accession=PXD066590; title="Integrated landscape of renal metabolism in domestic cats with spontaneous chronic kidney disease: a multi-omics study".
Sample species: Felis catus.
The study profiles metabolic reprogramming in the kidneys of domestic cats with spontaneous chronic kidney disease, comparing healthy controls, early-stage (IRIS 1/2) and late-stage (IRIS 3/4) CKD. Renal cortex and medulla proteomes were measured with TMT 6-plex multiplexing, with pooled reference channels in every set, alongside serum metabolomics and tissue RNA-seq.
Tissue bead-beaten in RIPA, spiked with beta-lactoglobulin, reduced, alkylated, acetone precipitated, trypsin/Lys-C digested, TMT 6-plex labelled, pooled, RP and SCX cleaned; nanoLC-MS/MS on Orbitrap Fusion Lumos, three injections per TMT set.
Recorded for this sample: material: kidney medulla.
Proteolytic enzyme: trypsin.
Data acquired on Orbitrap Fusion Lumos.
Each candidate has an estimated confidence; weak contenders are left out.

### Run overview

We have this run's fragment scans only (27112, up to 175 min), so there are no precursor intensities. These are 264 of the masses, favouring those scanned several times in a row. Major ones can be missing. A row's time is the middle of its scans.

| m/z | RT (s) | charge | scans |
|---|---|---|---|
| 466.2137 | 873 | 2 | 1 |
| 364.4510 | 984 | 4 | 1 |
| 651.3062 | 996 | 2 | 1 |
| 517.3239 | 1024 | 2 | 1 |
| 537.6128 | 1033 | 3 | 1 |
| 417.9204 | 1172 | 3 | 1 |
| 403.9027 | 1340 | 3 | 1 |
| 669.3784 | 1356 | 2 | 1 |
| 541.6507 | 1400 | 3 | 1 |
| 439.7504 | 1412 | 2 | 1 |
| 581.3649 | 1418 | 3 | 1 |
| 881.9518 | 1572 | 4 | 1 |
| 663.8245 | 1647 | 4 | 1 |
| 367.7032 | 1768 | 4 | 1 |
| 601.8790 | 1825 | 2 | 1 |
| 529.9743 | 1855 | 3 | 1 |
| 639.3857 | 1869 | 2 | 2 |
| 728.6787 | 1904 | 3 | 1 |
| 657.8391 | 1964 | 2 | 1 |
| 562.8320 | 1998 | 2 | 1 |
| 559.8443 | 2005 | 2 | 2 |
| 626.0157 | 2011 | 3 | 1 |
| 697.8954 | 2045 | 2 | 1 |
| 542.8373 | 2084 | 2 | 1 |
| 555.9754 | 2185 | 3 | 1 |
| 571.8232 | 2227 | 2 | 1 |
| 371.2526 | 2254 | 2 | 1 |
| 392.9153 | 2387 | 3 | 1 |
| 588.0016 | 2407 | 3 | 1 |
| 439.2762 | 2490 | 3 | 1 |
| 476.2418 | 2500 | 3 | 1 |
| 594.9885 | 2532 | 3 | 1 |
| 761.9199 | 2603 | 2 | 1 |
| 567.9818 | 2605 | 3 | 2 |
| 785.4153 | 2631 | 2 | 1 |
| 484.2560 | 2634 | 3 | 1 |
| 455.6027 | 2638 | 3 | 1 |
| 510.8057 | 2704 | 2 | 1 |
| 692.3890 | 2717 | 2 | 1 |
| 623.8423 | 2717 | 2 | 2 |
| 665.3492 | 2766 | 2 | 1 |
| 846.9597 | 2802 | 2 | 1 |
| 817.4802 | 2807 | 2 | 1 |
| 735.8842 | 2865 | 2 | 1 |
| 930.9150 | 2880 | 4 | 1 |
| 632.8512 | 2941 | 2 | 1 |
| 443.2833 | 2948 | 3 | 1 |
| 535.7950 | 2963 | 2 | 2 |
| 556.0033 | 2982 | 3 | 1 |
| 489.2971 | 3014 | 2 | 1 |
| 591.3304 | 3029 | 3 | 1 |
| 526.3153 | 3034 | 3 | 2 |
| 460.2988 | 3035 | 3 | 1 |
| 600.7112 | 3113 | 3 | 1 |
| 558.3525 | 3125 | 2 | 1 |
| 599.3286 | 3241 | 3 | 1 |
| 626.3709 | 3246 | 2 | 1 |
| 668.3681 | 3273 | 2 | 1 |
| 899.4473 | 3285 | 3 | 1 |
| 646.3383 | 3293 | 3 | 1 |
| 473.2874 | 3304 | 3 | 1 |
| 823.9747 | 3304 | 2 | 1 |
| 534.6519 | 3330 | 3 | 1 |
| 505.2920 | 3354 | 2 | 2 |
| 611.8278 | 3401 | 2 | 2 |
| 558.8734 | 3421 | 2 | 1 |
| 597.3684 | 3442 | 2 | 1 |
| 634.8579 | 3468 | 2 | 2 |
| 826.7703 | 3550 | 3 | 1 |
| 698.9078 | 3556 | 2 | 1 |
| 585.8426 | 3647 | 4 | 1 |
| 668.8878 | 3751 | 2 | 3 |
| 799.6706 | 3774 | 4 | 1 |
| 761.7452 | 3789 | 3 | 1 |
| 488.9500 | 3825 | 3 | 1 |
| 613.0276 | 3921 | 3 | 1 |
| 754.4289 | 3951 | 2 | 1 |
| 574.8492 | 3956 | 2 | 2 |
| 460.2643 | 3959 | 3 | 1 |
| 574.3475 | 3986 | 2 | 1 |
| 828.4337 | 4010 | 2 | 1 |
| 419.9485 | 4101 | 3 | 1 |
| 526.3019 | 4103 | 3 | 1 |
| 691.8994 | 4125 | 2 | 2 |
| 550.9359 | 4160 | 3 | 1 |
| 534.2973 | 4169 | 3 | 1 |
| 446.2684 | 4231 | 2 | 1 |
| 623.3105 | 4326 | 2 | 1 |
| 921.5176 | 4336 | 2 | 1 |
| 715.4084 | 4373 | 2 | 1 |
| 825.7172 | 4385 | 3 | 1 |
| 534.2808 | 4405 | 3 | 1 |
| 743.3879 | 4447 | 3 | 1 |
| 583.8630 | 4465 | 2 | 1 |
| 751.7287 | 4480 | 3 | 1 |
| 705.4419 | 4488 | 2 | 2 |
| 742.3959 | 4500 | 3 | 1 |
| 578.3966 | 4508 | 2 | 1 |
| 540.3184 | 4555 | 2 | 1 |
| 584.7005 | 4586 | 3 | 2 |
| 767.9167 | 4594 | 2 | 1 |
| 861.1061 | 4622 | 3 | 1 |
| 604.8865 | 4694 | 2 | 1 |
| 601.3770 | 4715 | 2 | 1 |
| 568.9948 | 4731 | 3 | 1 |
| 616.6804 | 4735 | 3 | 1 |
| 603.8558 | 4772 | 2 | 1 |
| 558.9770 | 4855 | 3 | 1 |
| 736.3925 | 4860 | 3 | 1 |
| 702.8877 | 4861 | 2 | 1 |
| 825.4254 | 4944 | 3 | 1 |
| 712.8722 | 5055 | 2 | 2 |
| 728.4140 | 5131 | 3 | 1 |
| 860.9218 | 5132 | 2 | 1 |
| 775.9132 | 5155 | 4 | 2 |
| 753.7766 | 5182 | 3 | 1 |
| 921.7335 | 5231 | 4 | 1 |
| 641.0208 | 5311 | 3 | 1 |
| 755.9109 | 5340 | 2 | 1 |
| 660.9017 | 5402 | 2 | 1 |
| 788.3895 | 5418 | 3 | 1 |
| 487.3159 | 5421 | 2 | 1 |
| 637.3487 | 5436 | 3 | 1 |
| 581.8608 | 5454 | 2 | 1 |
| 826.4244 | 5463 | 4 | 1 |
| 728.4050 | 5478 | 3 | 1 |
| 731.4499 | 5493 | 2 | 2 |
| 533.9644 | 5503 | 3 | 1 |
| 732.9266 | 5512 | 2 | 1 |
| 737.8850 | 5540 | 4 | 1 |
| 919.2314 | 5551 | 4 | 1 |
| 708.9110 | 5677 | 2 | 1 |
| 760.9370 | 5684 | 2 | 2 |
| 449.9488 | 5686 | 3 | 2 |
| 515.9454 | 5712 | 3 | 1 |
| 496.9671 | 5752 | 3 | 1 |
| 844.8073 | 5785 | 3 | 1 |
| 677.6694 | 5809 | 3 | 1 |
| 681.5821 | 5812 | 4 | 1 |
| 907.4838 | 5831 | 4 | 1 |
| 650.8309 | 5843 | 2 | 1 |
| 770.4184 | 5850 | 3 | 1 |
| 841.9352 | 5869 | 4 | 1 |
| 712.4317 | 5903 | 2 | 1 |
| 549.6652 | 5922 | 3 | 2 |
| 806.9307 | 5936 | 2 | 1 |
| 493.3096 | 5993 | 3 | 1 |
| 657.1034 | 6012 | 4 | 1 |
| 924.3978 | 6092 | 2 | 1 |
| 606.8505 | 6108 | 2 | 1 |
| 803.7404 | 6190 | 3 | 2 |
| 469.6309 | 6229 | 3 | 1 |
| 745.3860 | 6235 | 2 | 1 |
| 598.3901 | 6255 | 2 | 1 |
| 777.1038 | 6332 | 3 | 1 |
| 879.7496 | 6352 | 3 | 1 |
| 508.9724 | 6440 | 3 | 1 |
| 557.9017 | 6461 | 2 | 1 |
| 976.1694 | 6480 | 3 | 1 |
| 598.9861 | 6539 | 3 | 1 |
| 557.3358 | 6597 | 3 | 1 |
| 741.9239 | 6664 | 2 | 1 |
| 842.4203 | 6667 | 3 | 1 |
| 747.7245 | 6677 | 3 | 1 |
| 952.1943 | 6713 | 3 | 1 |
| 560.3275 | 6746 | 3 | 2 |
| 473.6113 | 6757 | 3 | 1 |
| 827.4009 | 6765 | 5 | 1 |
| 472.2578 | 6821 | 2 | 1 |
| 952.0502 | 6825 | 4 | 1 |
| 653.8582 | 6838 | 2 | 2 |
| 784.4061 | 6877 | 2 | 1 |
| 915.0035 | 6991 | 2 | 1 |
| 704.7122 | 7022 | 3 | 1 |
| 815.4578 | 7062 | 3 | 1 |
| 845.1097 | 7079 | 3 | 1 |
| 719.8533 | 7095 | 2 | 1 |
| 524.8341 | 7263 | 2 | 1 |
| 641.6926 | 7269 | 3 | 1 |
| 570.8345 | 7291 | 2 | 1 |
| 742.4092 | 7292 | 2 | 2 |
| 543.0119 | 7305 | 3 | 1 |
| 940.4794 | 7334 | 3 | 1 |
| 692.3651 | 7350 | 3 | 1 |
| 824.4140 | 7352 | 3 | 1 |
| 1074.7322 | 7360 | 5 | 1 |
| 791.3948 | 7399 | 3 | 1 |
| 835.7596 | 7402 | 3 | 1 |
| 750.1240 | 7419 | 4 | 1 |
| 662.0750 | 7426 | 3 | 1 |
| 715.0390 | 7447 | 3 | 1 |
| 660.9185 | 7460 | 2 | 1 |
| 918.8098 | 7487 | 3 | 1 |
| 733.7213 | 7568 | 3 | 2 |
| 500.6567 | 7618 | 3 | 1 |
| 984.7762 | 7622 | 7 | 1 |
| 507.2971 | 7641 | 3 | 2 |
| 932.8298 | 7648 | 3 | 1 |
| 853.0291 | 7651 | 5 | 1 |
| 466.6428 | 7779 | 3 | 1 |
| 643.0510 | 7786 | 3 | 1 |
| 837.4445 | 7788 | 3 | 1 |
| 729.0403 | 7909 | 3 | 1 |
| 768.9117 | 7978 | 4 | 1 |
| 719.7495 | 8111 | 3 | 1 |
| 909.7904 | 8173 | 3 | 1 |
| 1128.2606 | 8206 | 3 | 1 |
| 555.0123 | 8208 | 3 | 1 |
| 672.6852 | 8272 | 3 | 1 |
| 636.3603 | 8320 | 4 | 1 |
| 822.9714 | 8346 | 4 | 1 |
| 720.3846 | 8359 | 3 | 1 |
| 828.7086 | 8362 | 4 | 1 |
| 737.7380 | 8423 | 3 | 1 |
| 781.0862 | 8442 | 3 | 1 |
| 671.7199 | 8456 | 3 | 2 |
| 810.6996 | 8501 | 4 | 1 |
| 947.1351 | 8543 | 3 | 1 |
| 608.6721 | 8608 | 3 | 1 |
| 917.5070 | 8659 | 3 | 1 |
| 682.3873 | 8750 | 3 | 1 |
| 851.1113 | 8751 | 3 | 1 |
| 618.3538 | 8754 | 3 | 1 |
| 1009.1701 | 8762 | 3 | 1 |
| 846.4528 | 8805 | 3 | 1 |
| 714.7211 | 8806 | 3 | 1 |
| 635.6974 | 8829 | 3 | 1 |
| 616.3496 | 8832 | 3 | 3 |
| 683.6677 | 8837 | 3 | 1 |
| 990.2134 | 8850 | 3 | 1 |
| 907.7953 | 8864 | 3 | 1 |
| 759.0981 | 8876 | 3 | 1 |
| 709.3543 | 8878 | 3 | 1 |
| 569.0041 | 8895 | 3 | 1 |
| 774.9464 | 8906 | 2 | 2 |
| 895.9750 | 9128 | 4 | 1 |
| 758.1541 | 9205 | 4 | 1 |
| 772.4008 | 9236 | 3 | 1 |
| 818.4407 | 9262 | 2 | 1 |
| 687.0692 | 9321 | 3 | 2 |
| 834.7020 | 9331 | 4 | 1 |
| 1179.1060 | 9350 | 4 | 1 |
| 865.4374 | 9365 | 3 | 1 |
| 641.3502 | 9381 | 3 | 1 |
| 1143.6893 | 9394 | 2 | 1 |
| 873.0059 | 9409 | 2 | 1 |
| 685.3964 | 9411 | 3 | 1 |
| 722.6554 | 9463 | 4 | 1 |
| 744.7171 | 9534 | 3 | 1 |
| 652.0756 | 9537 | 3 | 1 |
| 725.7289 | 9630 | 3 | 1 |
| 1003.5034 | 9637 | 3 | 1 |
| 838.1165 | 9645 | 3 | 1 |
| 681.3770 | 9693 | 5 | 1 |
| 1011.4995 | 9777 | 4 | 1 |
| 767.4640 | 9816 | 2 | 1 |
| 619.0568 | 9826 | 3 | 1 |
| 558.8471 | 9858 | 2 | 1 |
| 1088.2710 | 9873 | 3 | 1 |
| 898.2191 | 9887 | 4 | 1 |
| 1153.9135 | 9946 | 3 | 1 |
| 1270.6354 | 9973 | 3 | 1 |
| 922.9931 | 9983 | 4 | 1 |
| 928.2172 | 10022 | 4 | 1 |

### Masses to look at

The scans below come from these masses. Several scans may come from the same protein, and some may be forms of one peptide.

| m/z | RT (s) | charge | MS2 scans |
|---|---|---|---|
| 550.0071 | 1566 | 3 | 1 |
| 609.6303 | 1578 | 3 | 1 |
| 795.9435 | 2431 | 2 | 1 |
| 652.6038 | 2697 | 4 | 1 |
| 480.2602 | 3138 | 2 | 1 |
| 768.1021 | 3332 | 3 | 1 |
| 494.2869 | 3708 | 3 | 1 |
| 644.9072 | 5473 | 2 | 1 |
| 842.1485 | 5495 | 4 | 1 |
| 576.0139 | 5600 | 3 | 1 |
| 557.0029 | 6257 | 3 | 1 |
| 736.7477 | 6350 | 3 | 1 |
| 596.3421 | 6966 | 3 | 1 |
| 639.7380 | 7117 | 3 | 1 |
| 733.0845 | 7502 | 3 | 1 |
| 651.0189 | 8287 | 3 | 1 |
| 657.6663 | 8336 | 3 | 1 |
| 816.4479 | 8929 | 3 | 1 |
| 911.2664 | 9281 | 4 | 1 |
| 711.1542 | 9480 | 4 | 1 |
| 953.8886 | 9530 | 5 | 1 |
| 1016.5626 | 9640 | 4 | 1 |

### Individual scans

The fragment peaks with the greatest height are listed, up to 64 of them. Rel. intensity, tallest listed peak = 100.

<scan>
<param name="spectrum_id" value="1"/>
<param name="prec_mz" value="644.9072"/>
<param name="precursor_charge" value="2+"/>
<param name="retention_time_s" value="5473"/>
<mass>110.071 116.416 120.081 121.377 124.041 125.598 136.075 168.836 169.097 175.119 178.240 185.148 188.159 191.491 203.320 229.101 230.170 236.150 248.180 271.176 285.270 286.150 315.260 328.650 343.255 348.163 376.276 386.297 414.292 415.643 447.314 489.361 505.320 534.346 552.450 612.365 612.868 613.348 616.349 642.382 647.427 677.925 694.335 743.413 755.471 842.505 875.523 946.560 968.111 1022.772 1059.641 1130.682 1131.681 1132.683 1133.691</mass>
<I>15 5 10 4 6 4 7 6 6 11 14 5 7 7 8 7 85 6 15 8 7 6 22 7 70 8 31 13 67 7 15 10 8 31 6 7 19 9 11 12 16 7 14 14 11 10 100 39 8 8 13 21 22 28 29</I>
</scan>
Proposed sequence: (+229.16)-LAPMLSAK(+229.16)
How sure: secure
From: Transaldolase (TALDO1, A0ABI7W701)
Annotated peaks:
* 169.097 = AP internal
* 229.101 = PM internal
* 230.170 = cleaved tag
* 315.260 = a1
* 343.255 = b1
* 376.276 = y1
* 386.297 = a2
* 414.292 = b2
* 447.314 = y2
* 534.346 = y3
* 642.382 = b4
* 647.427 = y4
* 755.471 = b5
* 842.505 = b6
* 875.523 = y6
* 946.560 = y7

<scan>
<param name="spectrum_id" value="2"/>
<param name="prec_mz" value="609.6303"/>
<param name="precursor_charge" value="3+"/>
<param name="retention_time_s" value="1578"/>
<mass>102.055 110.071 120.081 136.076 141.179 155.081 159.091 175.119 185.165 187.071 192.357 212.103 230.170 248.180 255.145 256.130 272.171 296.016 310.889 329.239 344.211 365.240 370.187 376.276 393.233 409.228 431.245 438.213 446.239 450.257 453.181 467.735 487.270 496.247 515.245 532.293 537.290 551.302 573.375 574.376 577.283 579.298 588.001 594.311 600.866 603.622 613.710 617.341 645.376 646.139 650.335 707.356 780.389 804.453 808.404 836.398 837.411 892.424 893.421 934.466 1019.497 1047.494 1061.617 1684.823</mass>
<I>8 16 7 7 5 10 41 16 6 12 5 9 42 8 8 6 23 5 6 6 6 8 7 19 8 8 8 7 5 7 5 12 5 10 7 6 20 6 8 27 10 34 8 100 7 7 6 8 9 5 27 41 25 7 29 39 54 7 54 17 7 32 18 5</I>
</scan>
Proposed sequence: (+229.16)-YGEAGEGPGWGGAHPR
How sure: secure
From: Valine--tRNA ligase (VARS1, A0ABI7Y7N7)
Annotated peaks:
* 102.055 = imm. E
* 110.071 = imm. H
* 136.076 = imm. Y
* 155.081 = GP internal
* 159.091 = imm. W
* 175.119 = y1
* 187.071 = GE internal
* 212.103 = GPG internal
* 230.170 = cleaved tag
* 255.145 = y2-NH3
* 272.171 = y2
* 365.240 = a1
* 393.233 = b1
* 409.228 = y3
* 450.257 = b2
* 467.735 = y9 2+
* 496.247 = y10 2+
* 537.290 = y5
* 551.302 = a3
* 577.283 = y6-NH3
* 579.298 = b3
* 594.311 = y6
* 603.622 = p-H2O 3+
* 650.335 = b4
* 707.356 = b5
* 780.389 = y7
* 808.404 = a6
* 836.398 = b6
* 837.411 = y8
* 893.421 = b7
* 934.466 = y9
* 1019.497 = a9
* 1047.494 = b9

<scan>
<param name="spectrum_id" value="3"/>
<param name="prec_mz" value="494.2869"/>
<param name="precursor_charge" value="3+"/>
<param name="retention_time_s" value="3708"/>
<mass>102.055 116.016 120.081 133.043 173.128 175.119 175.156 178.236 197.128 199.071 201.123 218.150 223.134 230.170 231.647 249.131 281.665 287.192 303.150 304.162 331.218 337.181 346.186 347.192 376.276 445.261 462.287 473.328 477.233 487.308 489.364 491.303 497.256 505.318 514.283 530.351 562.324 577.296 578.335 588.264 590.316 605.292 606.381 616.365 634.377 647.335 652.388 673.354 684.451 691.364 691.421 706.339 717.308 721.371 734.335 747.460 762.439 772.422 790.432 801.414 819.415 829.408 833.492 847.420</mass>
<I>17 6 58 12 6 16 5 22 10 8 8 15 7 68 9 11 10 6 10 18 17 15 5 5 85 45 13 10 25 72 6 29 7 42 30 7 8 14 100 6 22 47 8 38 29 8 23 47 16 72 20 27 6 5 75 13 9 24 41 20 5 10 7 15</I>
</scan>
Proposed sequence: (+229.16)-C(+57.02)SITVISDK(+229.16)
How sure: secure
From: D-aspartate oxidase (DDO, A0ABI7VYI5)
Annotated peaks:
* 133.043 = imm. C(cam)
* 230.170 = cleaved tag
* 376.276 = y1
* 477.233 = b2
* 491.303 = y2
* 562.324 = a3
* 578.335 = y3
* 590.316 = b3
* 673.354 = b4-H2O
* 691.364 = b4
* 691.421 = y4
* 762.439 = a5
* 772.422 = b5-H2O
* 790.432 = b5

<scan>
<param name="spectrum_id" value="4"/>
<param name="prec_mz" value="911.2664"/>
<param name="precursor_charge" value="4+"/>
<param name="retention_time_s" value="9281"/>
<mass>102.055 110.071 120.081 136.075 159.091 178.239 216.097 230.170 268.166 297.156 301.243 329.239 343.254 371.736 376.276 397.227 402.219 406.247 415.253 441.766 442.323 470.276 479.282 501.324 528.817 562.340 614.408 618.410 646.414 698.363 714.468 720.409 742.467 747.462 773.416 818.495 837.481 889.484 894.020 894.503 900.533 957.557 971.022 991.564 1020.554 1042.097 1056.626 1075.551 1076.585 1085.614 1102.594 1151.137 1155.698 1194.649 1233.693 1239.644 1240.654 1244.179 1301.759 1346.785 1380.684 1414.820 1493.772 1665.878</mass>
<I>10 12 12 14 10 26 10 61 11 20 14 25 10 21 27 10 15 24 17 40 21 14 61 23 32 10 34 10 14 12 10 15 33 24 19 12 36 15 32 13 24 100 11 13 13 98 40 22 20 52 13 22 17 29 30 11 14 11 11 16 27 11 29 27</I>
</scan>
Proposed sequence: (+229.16)-ISALQSAGVVVSMSPAQLGTTIYK(+229.16)EFEK(+229.16)
How sure: secure
From: Succinate--CoA ligase [ADP/GDP-forming] subunit alpha, mitochondrial (SUCLG1, A0ABI7VYT2)
Annotated peaks:
* 102.055 = imm. E
* 120.081 = imm. F
* 136.075 = imm. Y
* 216.097 = QS internal
* 230.170 = cleaved tag
* 297.156 = PAQ internal
* 343.254 = b1
* 376.276 = y1
* 501.324 = b3
* 614.408 = b4
* 714.468 = a5
* 742.467 = b5
* 837.481 = y10 2+
* 894.020 = y11 2+
* 900.533 = b7
* 957.557 = b8
* 1042.097 = y14 2+
* 1056.626 = b9
* 1085.614 = y15 2+
* 1151.137 = y16 2+
* 1155.698 = b10
* 1194.649 = y17 2+
* 1244.179 = y18 2+
* 1301.759 = y6

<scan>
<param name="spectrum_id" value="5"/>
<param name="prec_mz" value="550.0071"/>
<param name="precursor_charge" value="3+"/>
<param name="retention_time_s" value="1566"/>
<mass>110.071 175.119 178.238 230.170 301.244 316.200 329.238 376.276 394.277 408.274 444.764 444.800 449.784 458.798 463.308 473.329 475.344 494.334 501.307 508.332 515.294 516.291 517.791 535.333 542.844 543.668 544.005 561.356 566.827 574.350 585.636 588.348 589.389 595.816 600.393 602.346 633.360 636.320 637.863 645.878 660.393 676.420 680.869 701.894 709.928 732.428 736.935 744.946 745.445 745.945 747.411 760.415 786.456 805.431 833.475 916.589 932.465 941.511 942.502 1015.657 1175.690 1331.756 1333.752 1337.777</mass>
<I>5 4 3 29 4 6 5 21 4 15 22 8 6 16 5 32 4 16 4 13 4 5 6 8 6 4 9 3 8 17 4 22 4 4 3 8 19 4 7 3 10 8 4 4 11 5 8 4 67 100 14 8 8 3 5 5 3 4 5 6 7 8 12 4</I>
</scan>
Proposed sequence: (+229.16)-VK(+229.16)ETVC(+57.02)PK(+229.16)
How sure: secure
From: Cathelicidin antimicrobial peptide C-terminal domain-containing protein (CAMP, A0ABI8AQL2)
Annotated peaks:
* 230.170 = cleaved tag
* 301.244 = a1
* 329.238 = b1
* 376.276 = y1
* 408.274 = b3 2+
* 458.798 = b4 2+
* 473.329 = y2
* 508.332 = b5 2+
* 544.005 = p-H2O 3+
* 588.348 = b6 2+
* 633.360 = y3
* 660.393 = y7 2+
* 732.428 = y4
* 833.475 = y5
* 916.589 = b4
* 1015.657 = b5
* 1175.690 = b6

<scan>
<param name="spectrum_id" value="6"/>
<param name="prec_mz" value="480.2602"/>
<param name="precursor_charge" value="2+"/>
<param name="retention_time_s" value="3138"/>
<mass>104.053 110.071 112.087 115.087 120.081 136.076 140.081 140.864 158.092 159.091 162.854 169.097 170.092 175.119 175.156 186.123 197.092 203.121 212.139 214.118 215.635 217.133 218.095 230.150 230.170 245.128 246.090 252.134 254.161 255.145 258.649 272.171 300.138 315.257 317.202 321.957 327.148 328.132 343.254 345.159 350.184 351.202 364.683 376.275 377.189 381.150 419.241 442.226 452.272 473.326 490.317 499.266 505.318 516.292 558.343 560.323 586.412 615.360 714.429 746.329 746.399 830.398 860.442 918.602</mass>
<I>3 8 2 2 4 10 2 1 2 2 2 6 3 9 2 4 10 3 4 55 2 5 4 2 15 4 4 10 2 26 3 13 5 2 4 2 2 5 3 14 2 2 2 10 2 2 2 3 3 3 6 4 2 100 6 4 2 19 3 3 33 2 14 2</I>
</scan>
Proposed sequence: no confident match

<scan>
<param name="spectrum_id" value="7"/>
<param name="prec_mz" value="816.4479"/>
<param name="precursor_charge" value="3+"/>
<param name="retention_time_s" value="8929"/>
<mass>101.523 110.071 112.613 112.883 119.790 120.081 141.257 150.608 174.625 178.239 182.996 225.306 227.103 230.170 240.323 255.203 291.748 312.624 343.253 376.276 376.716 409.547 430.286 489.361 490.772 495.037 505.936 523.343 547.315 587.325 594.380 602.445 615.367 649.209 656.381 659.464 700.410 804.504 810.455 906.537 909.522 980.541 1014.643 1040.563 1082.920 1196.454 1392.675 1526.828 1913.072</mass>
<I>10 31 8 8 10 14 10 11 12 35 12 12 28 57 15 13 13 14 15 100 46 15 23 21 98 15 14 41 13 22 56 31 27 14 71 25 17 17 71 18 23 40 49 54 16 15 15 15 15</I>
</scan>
Proposed sequence: not identified
Part of the spectrum fits: (+229.16)-LSPEPWTPETGLVTDAFK(+229.16)/3 at m/z 816.11, with y1 376.276, b2 430.286, y2 523.343, y3 594.380, b4 656.381, y5 810.455, y6 909.522, b7 1040.563

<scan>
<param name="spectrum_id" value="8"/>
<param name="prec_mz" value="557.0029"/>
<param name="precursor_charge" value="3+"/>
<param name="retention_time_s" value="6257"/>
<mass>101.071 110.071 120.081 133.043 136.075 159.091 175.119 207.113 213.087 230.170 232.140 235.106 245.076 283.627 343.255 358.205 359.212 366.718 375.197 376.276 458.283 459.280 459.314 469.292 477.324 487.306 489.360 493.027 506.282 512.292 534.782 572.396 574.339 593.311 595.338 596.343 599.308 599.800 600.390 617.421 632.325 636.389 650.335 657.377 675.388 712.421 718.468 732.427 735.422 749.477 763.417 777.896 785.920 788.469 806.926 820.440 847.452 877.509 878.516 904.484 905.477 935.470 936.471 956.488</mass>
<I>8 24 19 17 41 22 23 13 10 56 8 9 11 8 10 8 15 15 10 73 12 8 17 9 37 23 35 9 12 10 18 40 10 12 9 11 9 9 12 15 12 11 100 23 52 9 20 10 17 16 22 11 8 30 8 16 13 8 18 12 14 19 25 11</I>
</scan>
Proposed sequence: (+229.16)-SIGSTIYTQLK(+229.16)
How sure: secure
From: Prominin 2 (PROM2, A0ABI7XZV1)
Annotated peaks:
* 101.071 = imm. Q
* 136.075 = imm. Y
* 230.170 = cleaved tag
* 376.276 = y1
* 459.314 = a3
* 469.292 = b3-H2O
* 487.306 = b3
* 489.360 = y2
* 574.339 = b4
* 600.390 = y3-NH3
* 617.421 = y3
* 657.377 = b5-H2O
* 675.388 = b5
* 718.468 = y4
* 788.469 = b6

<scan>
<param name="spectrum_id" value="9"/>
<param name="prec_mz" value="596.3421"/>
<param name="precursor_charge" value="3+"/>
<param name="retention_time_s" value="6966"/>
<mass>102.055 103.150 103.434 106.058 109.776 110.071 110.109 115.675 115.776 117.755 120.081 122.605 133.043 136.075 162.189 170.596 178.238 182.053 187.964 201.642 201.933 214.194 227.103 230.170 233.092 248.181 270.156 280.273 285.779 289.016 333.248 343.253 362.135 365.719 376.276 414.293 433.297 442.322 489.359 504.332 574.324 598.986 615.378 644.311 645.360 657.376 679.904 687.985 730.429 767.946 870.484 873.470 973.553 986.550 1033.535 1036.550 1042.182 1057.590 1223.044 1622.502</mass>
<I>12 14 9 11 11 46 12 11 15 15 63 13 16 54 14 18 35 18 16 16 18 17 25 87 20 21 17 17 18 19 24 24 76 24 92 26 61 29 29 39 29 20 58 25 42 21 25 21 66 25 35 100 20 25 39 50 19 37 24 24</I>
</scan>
Proposed sequence: (+229.16)-AIC(+57.02)ALDLAPEAGK(+229.16)
How sure: secure
From: WD repeat-containing protein 54 beta-propeller domain-containing protein (WDR54, A0ABI7YEN1)
Annotated peaks:
* 102.055 = imm. E
* 133.043 = imm. C(cam)
* 230.170 = cleaved tag
* 365.719 = y5 2+
* 376.276 = y1
* 414.293 = b2
* 433.297 = y2
* 504.332 = y3
* 574.324 = b3
* 645.360 = b4
* 730.429 = y5
* 873.470 = b6
* 986.550 = b7
* 1057.590 = b8

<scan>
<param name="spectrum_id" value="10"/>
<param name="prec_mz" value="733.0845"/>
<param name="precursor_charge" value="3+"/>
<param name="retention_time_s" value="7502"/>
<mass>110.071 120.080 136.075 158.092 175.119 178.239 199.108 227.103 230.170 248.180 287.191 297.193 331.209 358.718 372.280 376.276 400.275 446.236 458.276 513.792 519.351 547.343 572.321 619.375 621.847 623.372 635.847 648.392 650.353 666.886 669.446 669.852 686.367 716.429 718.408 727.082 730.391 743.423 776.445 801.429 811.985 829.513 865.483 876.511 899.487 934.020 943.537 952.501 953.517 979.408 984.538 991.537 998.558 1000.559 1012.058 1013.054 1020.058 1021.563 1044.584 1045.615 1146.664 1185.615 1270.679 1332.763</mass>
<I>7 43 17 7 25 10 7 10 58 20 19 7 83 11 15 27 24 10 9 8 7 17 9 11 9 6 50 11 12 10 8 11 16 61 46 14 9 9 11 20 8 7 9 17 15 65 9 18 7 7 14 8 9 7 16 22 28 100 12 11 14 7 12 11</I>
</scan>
Proposed sequence: (+229.16)-GIFNGFSVTLK(+229.16)EDGVR
How sure: secure
From: Solute carrier family 25 member 3 (SLC25A3, A0ABI7Z7D7)
Annotated peaks:
* 120.080 = imm. F
* 158.092 = y1-NH3
* 175.119 = y1
* 230.170 = cleaved tag
* 287.191 = b1
* 331.209 = y3
* 372.280 = a2
* 400.275 = b2
* 446.236 = y4
* 519.351 = a3
* 547.343 = b3
* 623.372 = y9 2+
* 666.886 = y10 2+
* 718.408 = b5
* 727.082 = p-H2O 3+
* 811.985 = b11 2+
* 865.483 = b6
* 876.511 = b12 2+
* 899.487 = y14 2+
* 934.020 = b13 2+
* 952.501 = b7
* 953.517 = b14-H2O 2+
* 1012.058 = b15 2+
* 1045.615 = y7
* 1146.664 = y8
* 1332.763 = y10
Probable second peptide in the scan: (+229.16)-RELDSITPEVLPGWK(+229.16)/3 at m/z 733.42, with y1 376.276, y3 619.375, y4 716.429, b4 743.423, y5 829.513, b6 943.537, b7 1044.584, b9 1270.679

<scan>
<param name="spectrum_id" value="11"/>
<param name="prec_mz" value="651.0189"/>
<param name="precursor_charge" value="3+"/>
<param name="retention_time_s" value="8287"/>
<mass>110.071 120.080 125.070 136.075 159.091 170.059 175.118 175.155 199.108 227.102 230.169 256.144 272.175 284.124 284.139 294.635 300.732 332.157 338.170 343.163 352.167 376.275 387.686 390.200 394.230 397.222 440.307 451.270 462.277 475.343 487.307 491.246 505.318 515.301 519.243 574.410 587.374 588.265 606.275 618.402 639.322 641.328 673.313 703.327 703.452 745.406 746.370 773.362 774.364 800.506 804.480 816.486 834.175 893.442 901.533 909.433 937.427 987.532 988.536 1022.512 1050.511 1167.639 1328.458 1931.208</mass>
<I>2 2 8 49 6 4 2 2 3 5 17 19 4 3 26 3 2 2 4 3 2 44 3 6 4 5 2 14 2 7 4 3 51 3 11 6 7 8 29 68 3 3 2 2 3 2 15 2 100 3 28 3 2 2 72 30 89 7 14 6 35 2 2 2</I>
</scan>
Proposed sequence: (+229.16)-C(+57.02)ESPAYLPWLEK(+229.16)
How sure: secure
From: D-aspartate oxidase (DDO, A0ABI7VYI5)
Annotated peaks:
* 136.075 = imm. Y
* 159.091 = imm. W
* 230.169 = cleaved tag
* 256.144 = PW-CO internal
* 284.139 = PW internal
* 332.157 = PAY internal
* 376.275 = y1
* 390.200 = b1
* 394.230 = y4-NH3 2+
* 397.222 = LPW internal
* 451.270 = y5 2+
* 487.307 = y2-H2O
* 491.246 = a2
* 505.318 = y2
* 519.243 = b2
* 588.265 = b3-H2O
* 606.275 = b3
* 618.402 = y3
* 703.327 = b4
* 746.370 = a5
* 774.364 = b5
* 804.480 = y4
* 901.533 = y5
* 909.433 = a6
* 937.427 = b6
* 1022.512 = a7
* 1050.511 = b7

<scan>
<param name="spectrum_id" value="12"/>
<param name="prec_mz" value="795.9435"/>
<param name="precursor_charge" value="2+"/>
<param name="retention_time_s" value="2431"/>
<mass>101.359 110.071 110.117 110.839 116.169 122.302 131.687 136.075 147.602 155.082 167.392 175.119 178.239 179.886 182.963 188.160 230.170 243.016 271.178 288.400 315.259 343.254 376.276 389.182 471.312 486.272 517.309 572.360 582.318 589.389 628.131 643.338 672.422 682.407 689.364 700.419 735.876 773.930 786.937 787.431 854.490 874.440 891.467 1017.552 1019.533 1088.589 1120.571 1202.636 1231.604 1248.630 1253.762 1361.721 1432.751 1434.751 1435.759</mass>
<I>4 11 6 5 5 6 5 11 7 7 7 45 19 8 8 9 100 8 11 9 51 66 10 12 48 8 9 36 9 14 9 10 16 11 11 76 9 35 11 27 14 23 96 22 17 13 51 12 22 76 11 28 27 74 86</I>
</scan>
Proposed sequence: (+229.16)-IQTQPGYANTLR
How sure: secure
From: Solute carrier family 25 member 3 (SLC25A3, A0ABI7Z7D7)
Annotated peaks:
* 136.075 = imm. Y
* 155.082 = PG internal
* 175.119 = y1
* 230.170 = cleaved tag
* 271.178 = y2-NH3
* 315.259 = a1
* 343.254 = b1
* 389.182 = PGYA internal
* 471.312 = b2
* 572.360 = b3
* 672.422 = a4
* 682.407 = b4-H2O
* 700.419 = b4
* 786.937 = p-H2O 2+
* 787.431 = p-NH3 2+
* 854.490 = b6
* 874.440 = y8-NH3
* 891.467 = y8
* 1017.552 = b7
* 1019.533 = y9
* 1088.589 = b8
* 1120.571 = y10
* 1202.636 = b9
* 1231.604 = y11-NH3
* 1248.630 = y11

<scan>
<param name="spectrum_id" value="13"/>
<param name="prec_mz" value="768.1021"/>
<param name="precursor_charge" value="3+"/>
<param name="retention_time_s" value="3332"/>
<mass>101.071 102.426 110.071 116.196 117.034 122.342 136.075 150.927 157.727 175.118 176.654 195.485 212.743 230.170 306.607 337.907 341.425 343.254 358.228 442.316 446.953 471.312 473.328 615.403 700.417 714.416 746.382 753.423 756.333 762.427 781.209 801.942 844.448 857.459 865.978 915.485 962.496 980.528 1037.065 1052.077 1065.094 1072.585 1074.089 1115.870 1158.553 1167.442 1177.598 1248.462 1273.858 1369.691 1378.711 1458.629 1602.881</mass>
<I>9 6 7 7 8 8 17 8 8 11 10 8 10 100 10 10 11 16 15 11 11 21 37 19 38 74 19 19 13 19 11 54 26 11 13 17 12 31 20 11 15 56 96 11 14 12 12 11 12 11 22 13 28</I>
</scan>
Compared with scan 12, the neutral mass is about 711.41 Da heavier. The peaks in common include that scan's b1, b2 and b4. Shifted by that mass: that scan's y8 to 1602.881 (y13 here).
Proposed sequence: (+229.16)-IQTQPGYANTLRDAAPK(+229.16)
How sure: probable
From: Solute carrier family 25 member 3 (SLC25A3, A0ABI7Z7D7)
Annotated peaks:
* 101.071 = imm. Q
* 136.075 = imm. Y
* 230.170 = cleaved tag
* 343.254 = b1
* 471.312 = b2
* 473.328 = y2
* 615.403 = y4
* 700.417 = b4
* 753.423 = y12 2+
* 762.427 = p-NH3 3+
* 801.942 = y13 2+
* 844.448 = b13 2+
* 857.459 = y14-NH3 2+
* 865.978 = y14 2+
* 915.485 = b15 2+
* 980.528 = y16 2+
* 1602.881 = y13

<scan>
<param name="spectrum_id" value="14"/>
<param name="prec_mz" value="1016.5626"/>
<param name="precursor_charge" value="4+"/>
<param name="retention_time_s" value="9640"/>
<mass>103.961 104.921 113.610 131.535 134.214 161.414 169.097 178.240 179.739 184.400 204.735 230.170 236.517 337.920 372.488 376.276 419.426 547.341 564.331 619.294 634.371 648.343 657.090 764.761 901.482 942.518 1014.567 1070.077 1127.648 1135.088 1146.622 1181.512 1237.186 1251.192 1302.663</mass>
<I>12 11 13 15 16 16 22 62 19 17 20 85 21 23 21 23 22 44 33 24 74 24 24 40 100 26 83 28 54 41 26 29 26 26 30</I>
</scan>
Proposed sequence: (+229.16)-LELSDNIISGGLEVLAEK(+229.16)C(+57.02)PN(+0.98)LTYLNLSGNK(+229.16)
How sure: outside chance
Runners-up: (+229.16)-LELSDNIISGGLEVLAEK(+229.16)C(+57.02)PNLTYLN(+0.98)LSGNK(+229.16) (outside chance); (+229.16)-LELSDNIISGGLEVLAEK(+229.16)C(+57.02)PNLTYLNLSGNK(+229.16) as its M+1 isotope (outside chance)
From: Acidic leucine-rich nuclear phosphoprotein 32 family member (ANP32E, A0ABI8ABQ6), if the peptide is right
Annotated peaks for the first candidate:
* 230.170 = cleaved tag
* 376.276 = y1
* 547.341 = y3
* 634.371 = y4
* 901.482 = b6
* 1014.567 = b7
* 1127.648 = b8

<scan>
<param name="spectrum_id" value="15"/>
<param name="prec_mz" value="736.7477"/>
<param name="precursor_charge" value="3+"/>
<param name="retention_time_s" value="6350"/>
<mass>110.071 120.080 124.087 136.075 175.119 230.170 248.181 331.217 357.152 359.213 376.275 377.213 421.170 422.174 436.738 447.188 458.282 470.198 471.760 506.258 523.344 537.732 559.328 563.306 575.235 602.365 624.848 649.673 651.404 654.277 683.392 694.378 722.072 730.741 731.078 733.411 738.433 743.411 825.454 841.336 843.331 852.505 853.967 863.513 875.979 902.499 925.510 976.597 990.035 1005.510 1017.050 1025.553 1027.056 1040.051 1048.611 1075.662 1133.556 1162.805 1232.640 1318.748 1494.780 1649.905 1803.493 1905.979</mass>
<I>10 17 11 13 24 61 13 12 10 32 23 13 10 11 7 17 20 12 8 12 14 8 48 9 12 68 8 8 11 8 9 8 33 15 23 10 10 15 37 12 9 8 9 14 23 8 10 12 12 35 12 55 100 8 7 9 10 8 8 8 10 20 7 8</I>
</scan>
Proposed sequence: (+229.16)-EVTPSFDQVIK(+229.16)ETTR
How sure: secure
From: Mitochondrial carrier 2 (MTCH2, A0ABI7YAP6)
Annotated peaks:
* 120.080 = imm. F
* 175.119 = y1
* 230.170 = cleaved tag
* 331.217 = a1
* 359.213 = b1
* 377.213 = y3
* 447.188 = PSFD internal
* 458.282 = b2
* 506.258 = y4
* 559.328 = b3
* 602.365 = y8 2+
* 730.741 = p-H2O 3+
* 731.078 = p-H2O 3+ isotope
* 733.411 = y10 2+
* 743.411 = b5
* 825.454 = y12 2+
* 863.513 = y5
* 875.979 = y13 2+
* 925.510 = y14 2+
* 976.597 = y6
* 1005.510 = b7
* 1075.662 = y7
* 1133.556 = b8
* 1232.640 = b9
* 1318.748 = y9
* 1649.905 = y12

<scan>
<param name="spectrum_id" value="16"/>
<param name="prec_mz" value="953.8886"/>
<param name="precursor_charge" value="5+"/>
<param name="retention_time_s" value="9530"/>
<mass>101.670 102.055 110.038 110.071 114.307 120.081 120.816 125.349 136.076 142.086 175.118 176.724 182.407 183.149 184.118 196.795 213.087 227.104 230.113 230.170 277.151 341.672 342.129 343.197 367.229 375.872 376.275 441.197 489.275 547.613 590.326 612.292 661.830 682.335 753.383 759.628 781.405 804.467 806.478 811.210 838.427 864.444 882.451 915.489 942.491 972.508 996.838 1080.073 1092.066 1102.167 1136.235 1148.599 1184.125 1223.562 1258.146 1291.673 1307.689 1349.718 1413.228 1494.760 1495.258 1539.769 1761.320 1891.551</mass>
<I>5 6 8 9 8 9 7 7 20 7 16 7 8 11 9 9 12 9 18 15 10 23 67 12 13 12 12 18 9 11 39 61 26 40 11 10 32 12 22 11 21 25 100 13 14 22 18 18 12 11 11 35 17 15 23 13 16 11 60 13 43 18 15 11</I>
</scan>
Proposed sequence: (+229.16)-HGEEVTPEDVLSAAIYPDVFAHFK(+229.16)DFTATFGPLDSLNTR
How sure: probable
From: pyruvate carboxylase (PC, A0ABI8ASF2)
Annotated peaks:
* 102.055 = imm. E
* 110.071 = imm. H
* 120.081 = imm. F
* 136.076 = imm. Y
* 175.118 = y1
* 184.118 = b1 2+
* 213.087 = PD internal
* 227.104 = PE internal
* 230.113 = SAA internal
* 230.170 = cleaved tag
* 277.151 = b3 2+
* 341.672 = b4 2+
* 342.129 = PED internal
* 343.197 = LSAA internal
* 367.229 = b1
* 441.197 = PEDV internal
* 590.326 = y5
* 612.292 = b9 2+
* 661.830 = b10 2+
* 682.335 = b4
* 781.405 = b5
* 864.444 = b6-H2O
* 882.451 = b6
* 915.489 = y8
* 942.491 = y23 3+
* 972.508 = y9
* 996.838 = y24 3+
* 1080.073 = y17 2+
* 1148.599 = y18 2+
* 1184.125 = y19 2+
* 1223.562 = b9
* 1291.673 = y12
* 1413.228 = y23 2+
* 1494.760 = y24 2+
* 1495.258 = y24 2+ isotope
* 1539.769 = y14

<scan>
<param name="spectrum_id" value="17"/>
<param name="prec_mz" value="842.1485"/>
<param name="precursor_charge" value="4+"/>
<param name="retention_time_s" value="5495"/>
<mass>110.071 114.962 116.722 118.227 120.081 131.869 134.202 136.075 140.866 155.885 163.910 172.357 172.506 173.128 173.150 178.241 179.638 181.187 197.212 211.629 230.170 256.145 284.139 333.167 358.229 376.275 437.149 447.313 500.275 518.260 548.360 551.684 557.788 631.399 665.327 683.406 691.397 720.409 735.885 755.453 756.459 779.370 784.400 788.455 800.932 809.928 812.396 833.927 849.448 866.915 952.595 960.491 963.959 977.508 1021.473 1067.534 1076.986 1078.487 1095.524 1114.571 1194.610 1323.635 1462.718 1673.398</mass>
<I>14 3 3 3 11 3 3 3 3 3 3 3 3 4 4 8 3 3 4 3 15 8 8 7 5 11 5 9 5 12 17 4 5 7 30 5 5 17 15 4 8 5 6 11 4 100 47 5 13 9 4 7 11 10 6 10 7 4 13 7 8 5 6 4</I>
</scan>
Proposed sequence: no peptide assigned

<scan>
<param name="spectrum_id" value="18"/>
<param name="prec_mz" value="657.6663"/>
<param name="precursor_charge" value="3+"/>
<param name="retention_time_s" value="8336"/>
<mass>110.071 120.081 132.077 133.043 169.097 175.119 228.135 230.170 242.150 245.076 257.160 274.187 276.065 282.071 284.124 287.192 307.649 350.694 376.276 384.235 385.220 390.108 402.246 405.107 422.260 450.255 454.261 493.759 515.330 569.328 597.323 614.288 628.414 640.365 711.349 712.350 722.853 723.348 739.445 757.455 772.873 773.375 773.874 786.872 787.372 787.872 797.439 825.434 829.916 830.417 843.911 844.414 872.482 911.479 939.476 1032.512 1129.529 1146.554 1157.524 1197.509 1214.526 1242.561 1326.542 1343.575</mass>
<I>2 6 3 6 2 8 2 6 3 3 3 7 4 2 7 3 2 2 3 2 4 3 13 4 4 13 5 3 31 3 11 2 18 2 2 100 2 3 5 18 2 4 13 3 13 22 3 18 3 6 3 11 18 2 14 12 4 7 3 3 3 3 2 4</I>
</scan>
Proposed sequence: (+229.16)-GYFDINC(+57.02)DEILQVR
How sure: secure
From: Cathelicidin antimicrobial peptide C-terminal domain-containing protein (CAMP, A0ABI8AQL2)
Annotated peaks:
* 120.081 = imm. F
* 133.043 = imm. C(cam)
* 175.119 = y1
* 228.135 = IN internal
* 230.170 = cleaved tag
* 242.150 = LQ internal
* 245.076 = DE internal
* 257.160 = y2-NH3
* 274.187 = y2
* 276.065 = C(+57.02)D internal
* 287.192 = b1
* 384.235 = y3-H2O
* 385.220 = y3-NH3
* 390.108 = NC(+57.02)D internal
* 402.246 = y3
* 405.107 = C(+57.02)DE internal
* 422.260 = a2
* 450.255 = b2
* 515.330 = y4
* 569.328 = a3
* 597.323 = b3
* 628.414 = y5
* 712.350 = b4
* 739.445 = y6-H2O
* 757.455 = y6
* 797.439 = a5
* 825.434 = b5
* 872.482 = y7
* 911.479 = a6
* 939.476 = b6
* 1032.512 = y8
* 1129.529 = y9-NH3
* 1146.554 = y9
* 1197.509 = b8-NH3
* 1214.526 = b8
* 1326.542 = b9-NH3
* 1343.575 = b9

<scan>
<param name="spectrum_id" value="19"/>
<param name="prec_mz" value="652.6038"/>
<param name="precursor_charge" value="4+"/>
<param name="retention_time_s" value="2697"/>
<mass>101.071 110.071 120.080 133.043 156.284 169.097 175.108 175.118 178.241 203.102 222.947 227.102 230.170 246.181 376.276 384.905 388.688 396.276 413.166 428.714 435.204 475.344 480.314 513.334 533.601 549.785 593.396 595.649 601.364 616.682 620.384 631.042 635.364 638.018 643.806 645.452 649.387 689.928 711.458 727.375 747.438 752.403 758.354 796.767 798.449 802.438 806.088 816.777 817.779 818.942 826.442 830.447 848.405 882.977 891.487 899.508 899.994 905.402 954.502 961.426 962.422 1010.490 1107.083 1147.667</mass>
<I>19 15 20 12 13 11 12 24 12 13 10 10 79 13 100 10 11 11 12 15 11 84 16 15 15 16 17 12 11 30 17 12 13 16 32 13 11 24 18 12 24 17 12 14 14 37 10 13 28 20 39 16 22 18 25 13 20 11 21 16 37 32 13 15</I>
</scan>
Proposed sequence: TTQRPLEQC(+57.02)DFK(+229.16)DNGLVK(+229.16)
How sure: secure
From: Cathelicidin antimicrobial peptide C-terminal domain-containing protein (CAMP, A0ABI8AQL2)
Annotated peaks:
* 101.071 = imm. Q
* 120.080 = imm. F
* 133.043 = imm. C(cam)
* 175.108 = a2
* 203.102 = b2
* 230.170 = cleaved tag
* 376.276 = y1
* 475.344 = y2
* 645.452 = y4
* 689.928 = y8 2+
* 747.438 = y9 2+
* 798.449 = a7
* 802.438 = y16 3+
* 818.942 = y10-NH3 2+
* 826.442 = b7
* 882.977 = y11-NH3 2+
* 891.487 = y11 2+
* 954.502 = b8
* 1010.490 = b15 2+

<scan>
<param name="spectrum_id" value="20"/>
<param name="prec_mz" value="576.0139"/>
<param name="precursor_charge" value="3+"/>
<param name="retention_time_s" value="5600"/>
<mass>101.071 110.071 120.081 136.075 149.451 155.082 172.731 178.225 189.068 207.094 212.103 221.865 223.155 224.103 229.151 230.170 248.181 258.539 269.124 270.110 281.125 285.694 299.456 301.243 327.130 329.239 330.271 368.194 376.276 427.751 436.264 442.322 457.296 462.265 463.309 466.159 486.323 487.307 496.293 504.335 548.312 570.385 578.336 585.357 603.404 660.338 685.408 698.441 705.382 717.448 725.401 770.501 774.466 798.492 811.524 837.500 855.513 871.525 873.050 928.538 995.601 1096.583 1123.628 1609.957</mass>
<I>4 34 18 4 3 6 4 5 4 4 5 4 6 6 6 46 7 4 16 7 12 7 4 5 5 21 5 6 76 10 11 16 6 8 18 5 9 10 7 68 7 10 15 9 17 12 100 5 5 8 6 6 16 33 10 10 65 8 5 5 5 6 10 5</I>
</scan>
Proposed sequence: (+229.16)-VLQDLGPGNVQK(+229.16)
How sure: secure
From: a variant or close relative of Mitochondrial carrier 2 (MTCH2, A0ABI7YAP6)
Annotated peaks:
* 101.071 = imm. Q
* 155.082 = GP internal
* 212.103 = GPG internal
* 230.170 = cleaved tag
* 269.124 = PGN internal
* 301.243 = a1
* 329.239 = b1
* 368.194 = PGNV internal
* 376.276 = y1
* 427.751 = y6-NH3 2+
* 436.264 = y6 2+
* 442.322 = b2
* 486.323 = y2-H2O
* 487.307 = y2-NH3
* 504.335 = y2
* 570.385 = b3
* 603.404 = y3
* 685.408 = b4
* 717.448 = y4
* 770.501 = a5
* 774.466 = y5
* 798.492 = b5
* 837.500 = b6-H2O
* 855.513 = b6
* 871.525 = y6
* 928.538 = y7
* 1123.628 = b9

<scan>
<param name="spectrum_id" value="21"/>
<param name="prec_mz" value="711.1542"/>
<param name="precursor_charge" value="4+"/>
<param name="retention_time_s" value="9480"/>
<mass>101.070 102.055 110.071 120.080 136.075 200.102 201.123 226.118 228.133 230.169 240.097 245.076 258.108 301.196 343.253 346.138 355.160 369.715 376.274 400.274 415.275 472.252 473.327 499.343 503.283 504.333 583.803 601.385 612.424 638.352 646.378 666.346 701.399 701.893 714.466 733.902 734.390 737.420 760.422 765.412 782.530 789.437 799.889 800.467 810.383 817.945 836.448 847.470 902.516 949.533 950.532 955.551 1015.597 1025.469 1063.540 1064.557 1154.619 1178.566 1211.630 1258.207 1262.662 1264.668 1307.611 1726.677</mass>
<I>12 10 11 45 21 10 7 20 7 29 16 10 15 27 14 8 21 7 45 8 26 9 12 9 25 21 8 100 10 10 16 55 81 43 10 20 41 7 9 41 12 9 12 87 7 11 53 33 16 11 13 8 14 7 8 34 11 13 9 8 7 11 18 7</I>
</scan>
Proposed sequence: (+229.16)-GLVSDVPQELQAVAQQFSLPQK(+229.16) as its M+1 isotope
How sure: probable
From: Prominin 2 (PROM2, A0ABI7XZV1)
Annotated peaks:
* 101.070 = imm. Q
* 102.055 = imm. E
* 120.080 = imm. F
* 230.169 = cleaved tag
* 301.196 = y3 2+
* 355.160 = PQE internal
* 376.274 = y1
* 400.274 = b2
* 499.343 = b3
* 504.333 = y2
* 601.385 = y3
* 701.399 = b5
* 714.466 = y4
* 800.467 = b6
* 1154.619 = b9

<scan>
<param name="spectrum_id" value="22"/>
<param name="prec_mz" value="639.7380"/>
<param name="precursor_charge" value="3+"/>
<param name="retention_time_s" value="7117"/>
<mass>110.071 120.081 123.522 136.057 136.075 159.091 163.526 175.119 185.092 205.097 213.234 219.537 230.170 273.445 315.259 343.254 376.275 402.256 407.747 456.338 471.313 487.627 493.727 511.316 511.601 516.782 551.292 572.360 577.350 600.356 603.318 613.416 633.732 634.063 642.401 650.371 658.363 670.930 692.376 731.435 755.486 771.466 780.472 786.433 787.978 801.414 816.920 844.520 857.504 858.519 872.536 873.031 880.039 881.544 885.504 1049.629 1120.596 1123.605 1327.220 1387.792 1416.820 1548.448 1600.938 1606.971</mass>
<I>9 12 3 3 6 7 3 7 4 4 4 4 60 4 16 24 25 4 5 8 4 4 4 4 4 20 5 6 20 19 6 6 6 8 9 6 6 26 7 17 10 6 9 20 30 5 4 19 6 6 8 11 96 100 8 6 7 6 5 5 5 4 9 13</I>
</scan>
Proposed sequence: (+229.16)-LLGELLK(+229.16)DNSK(+229.16)
How sure: secure
From: Transaldolase (TALDO1, A0ABI7W701)
Annotated peaks:
* 230.170 = cleaved tag
* 315.259 = a1
* 343.254 = b1
* 376.275 = y1
* 456.338 = b2
* 577.350 = y3
* 613.416 = b7 2+
* 633.732 = p-H2O 3+
* 634.063 = p-NH3 3+
* 642.401 = b4
* 670.930 = b8 2+
* 692.376 = y4
* 731.435 = y9 2+
* 755.486 = b5
* 771.466 = b10 2+
* 787.978 = y10 2+
* 1049.629 = y5

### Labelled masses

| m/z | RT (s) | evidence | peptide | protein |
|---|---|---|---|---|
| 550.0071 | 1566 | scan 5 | (+229.16)-VK(+229.16)ETVC(+57.02)PK(+229.16) | CAMP |
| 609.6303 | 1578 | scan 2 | (+229.16)-YGEAGEGPGWGGAHPR | VARS1 |
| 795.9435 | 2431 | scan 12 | (+229.16)-IQTQPGYANTLR | SLC25A3 |
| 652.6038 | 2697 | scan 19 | TTQRPLEQC(+57.02)DFK(+229.16)DNGLVK(+229.16) | CAMP |
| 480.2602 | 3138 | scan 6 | unassigned | - |
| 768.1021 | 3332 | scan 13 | (+229.16)-IQTQPGYANTLRDAAPK(+229.16) | SLC25A3 |
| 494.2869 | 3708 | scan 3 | (+229.16)-C(+57.02)SITVISDK(+229.16) | DDO |
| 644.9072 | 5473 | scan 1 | (+229.16)-LAPMLSAK(+229.16) | TALDO1 |
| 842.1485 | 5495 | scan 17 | unassigned | - |
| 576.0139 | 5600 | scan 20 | (+229.16)-VLQDLGPGNVQK(+229.16) | a variant or close relative of MTCH2 |
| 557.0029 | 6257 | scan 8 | (+229.16)-SIGSTIYTQLK(+229.16) | PROM2 |
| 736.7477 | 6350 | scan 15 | (+229.16)-EVTPSFDQVIK(+229.16)ETTR | MTCH2 |
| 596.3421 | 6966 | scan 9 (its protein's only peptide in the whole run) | (+229.16)-AIC(+57.02)ALDLAPEAGK(+229.16) | WDR54 (rests on one peptide) |
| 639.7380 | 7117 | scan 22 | (+229.16)-LLGELLK(+229.16)DNSK(+229.16) | TALDO1 |
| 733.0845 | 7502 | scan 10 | (+229.16)-GIFNGFSVTLK(+229.16)EDGVR | SLC25A3 |
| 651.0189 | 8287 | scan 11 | (+229.16)-C(+57.02)ESPAYLPWLEK(+229.16) | DDO |
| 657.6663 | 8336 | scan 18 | (+229.16)-GYFDINC(+57.02)DEILQVR | CAMP |
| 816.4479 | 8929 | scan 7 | unassigned | - |
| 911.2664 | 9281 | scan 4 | (+229.16)-ISALQSAGVVVSMSPAQLGTTIYK(+229.16)EFEK(+229.16) | SUCLG1 |
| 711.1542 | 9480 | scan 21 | (+229.16)-GLVSDVPQELQAVAQQFSLPQK(+229.16) as its M+1 isotope | PROM2 |
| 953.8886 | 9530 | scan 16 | (+229.16)-HGEEVTPEDVLSAAIYPDVFAHFK(+229.16)DFTATFGPLDSLNTR | pyruvate carboxylase (A0ABI8ASF2) |
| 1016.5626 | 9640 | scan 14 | (+229.16)-LELSDNIISGGLEVLAEK(+229.16)C(+57.02)PN(+0.98)LTYLNLSGNK(+229.16) (only a guess) | ANP32E, if the peptide is right |

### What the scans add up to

- Scans 1 and 22: 2 peptides of Transaldolase (TALDO1, A0ABI7W701). These scans cover residues 286-304 of its 364 residues.
- Scans 3 and 11: 2 peptides of D-aspartate oxidase (DDO, A0ABI7VYI5). These scans cover residues 62-70 and 174-185 of its 375 residues.
- Scans 5, 18 and 19: 3 peptides of Cathelicidin antimicrobial peptide C-terminal domain-containing protein (CAMP, A0ABI8AQL2). These scans cover residues 113-138 and 151-164 of its 204 residues.
- Scans 8 and 21: 2 peptides of Prominin 2 (PROM2, A0ABI7XZV1). These scans cover residues 203-224 and 236-246 of its 837 residues.
- Scans 10, 12 and 13: 3 peptides of Solute carrier family 25 member 3 (SLC25A3, A0ABI7Z7D7). These scans cover residues 102-117 and 190-206 of its 362 residues.
- Scans 15 and 20: 2 peptides of Mitochondrial carrier 2 (MTCH2, A0ABI7YAP6) or of its close relatives.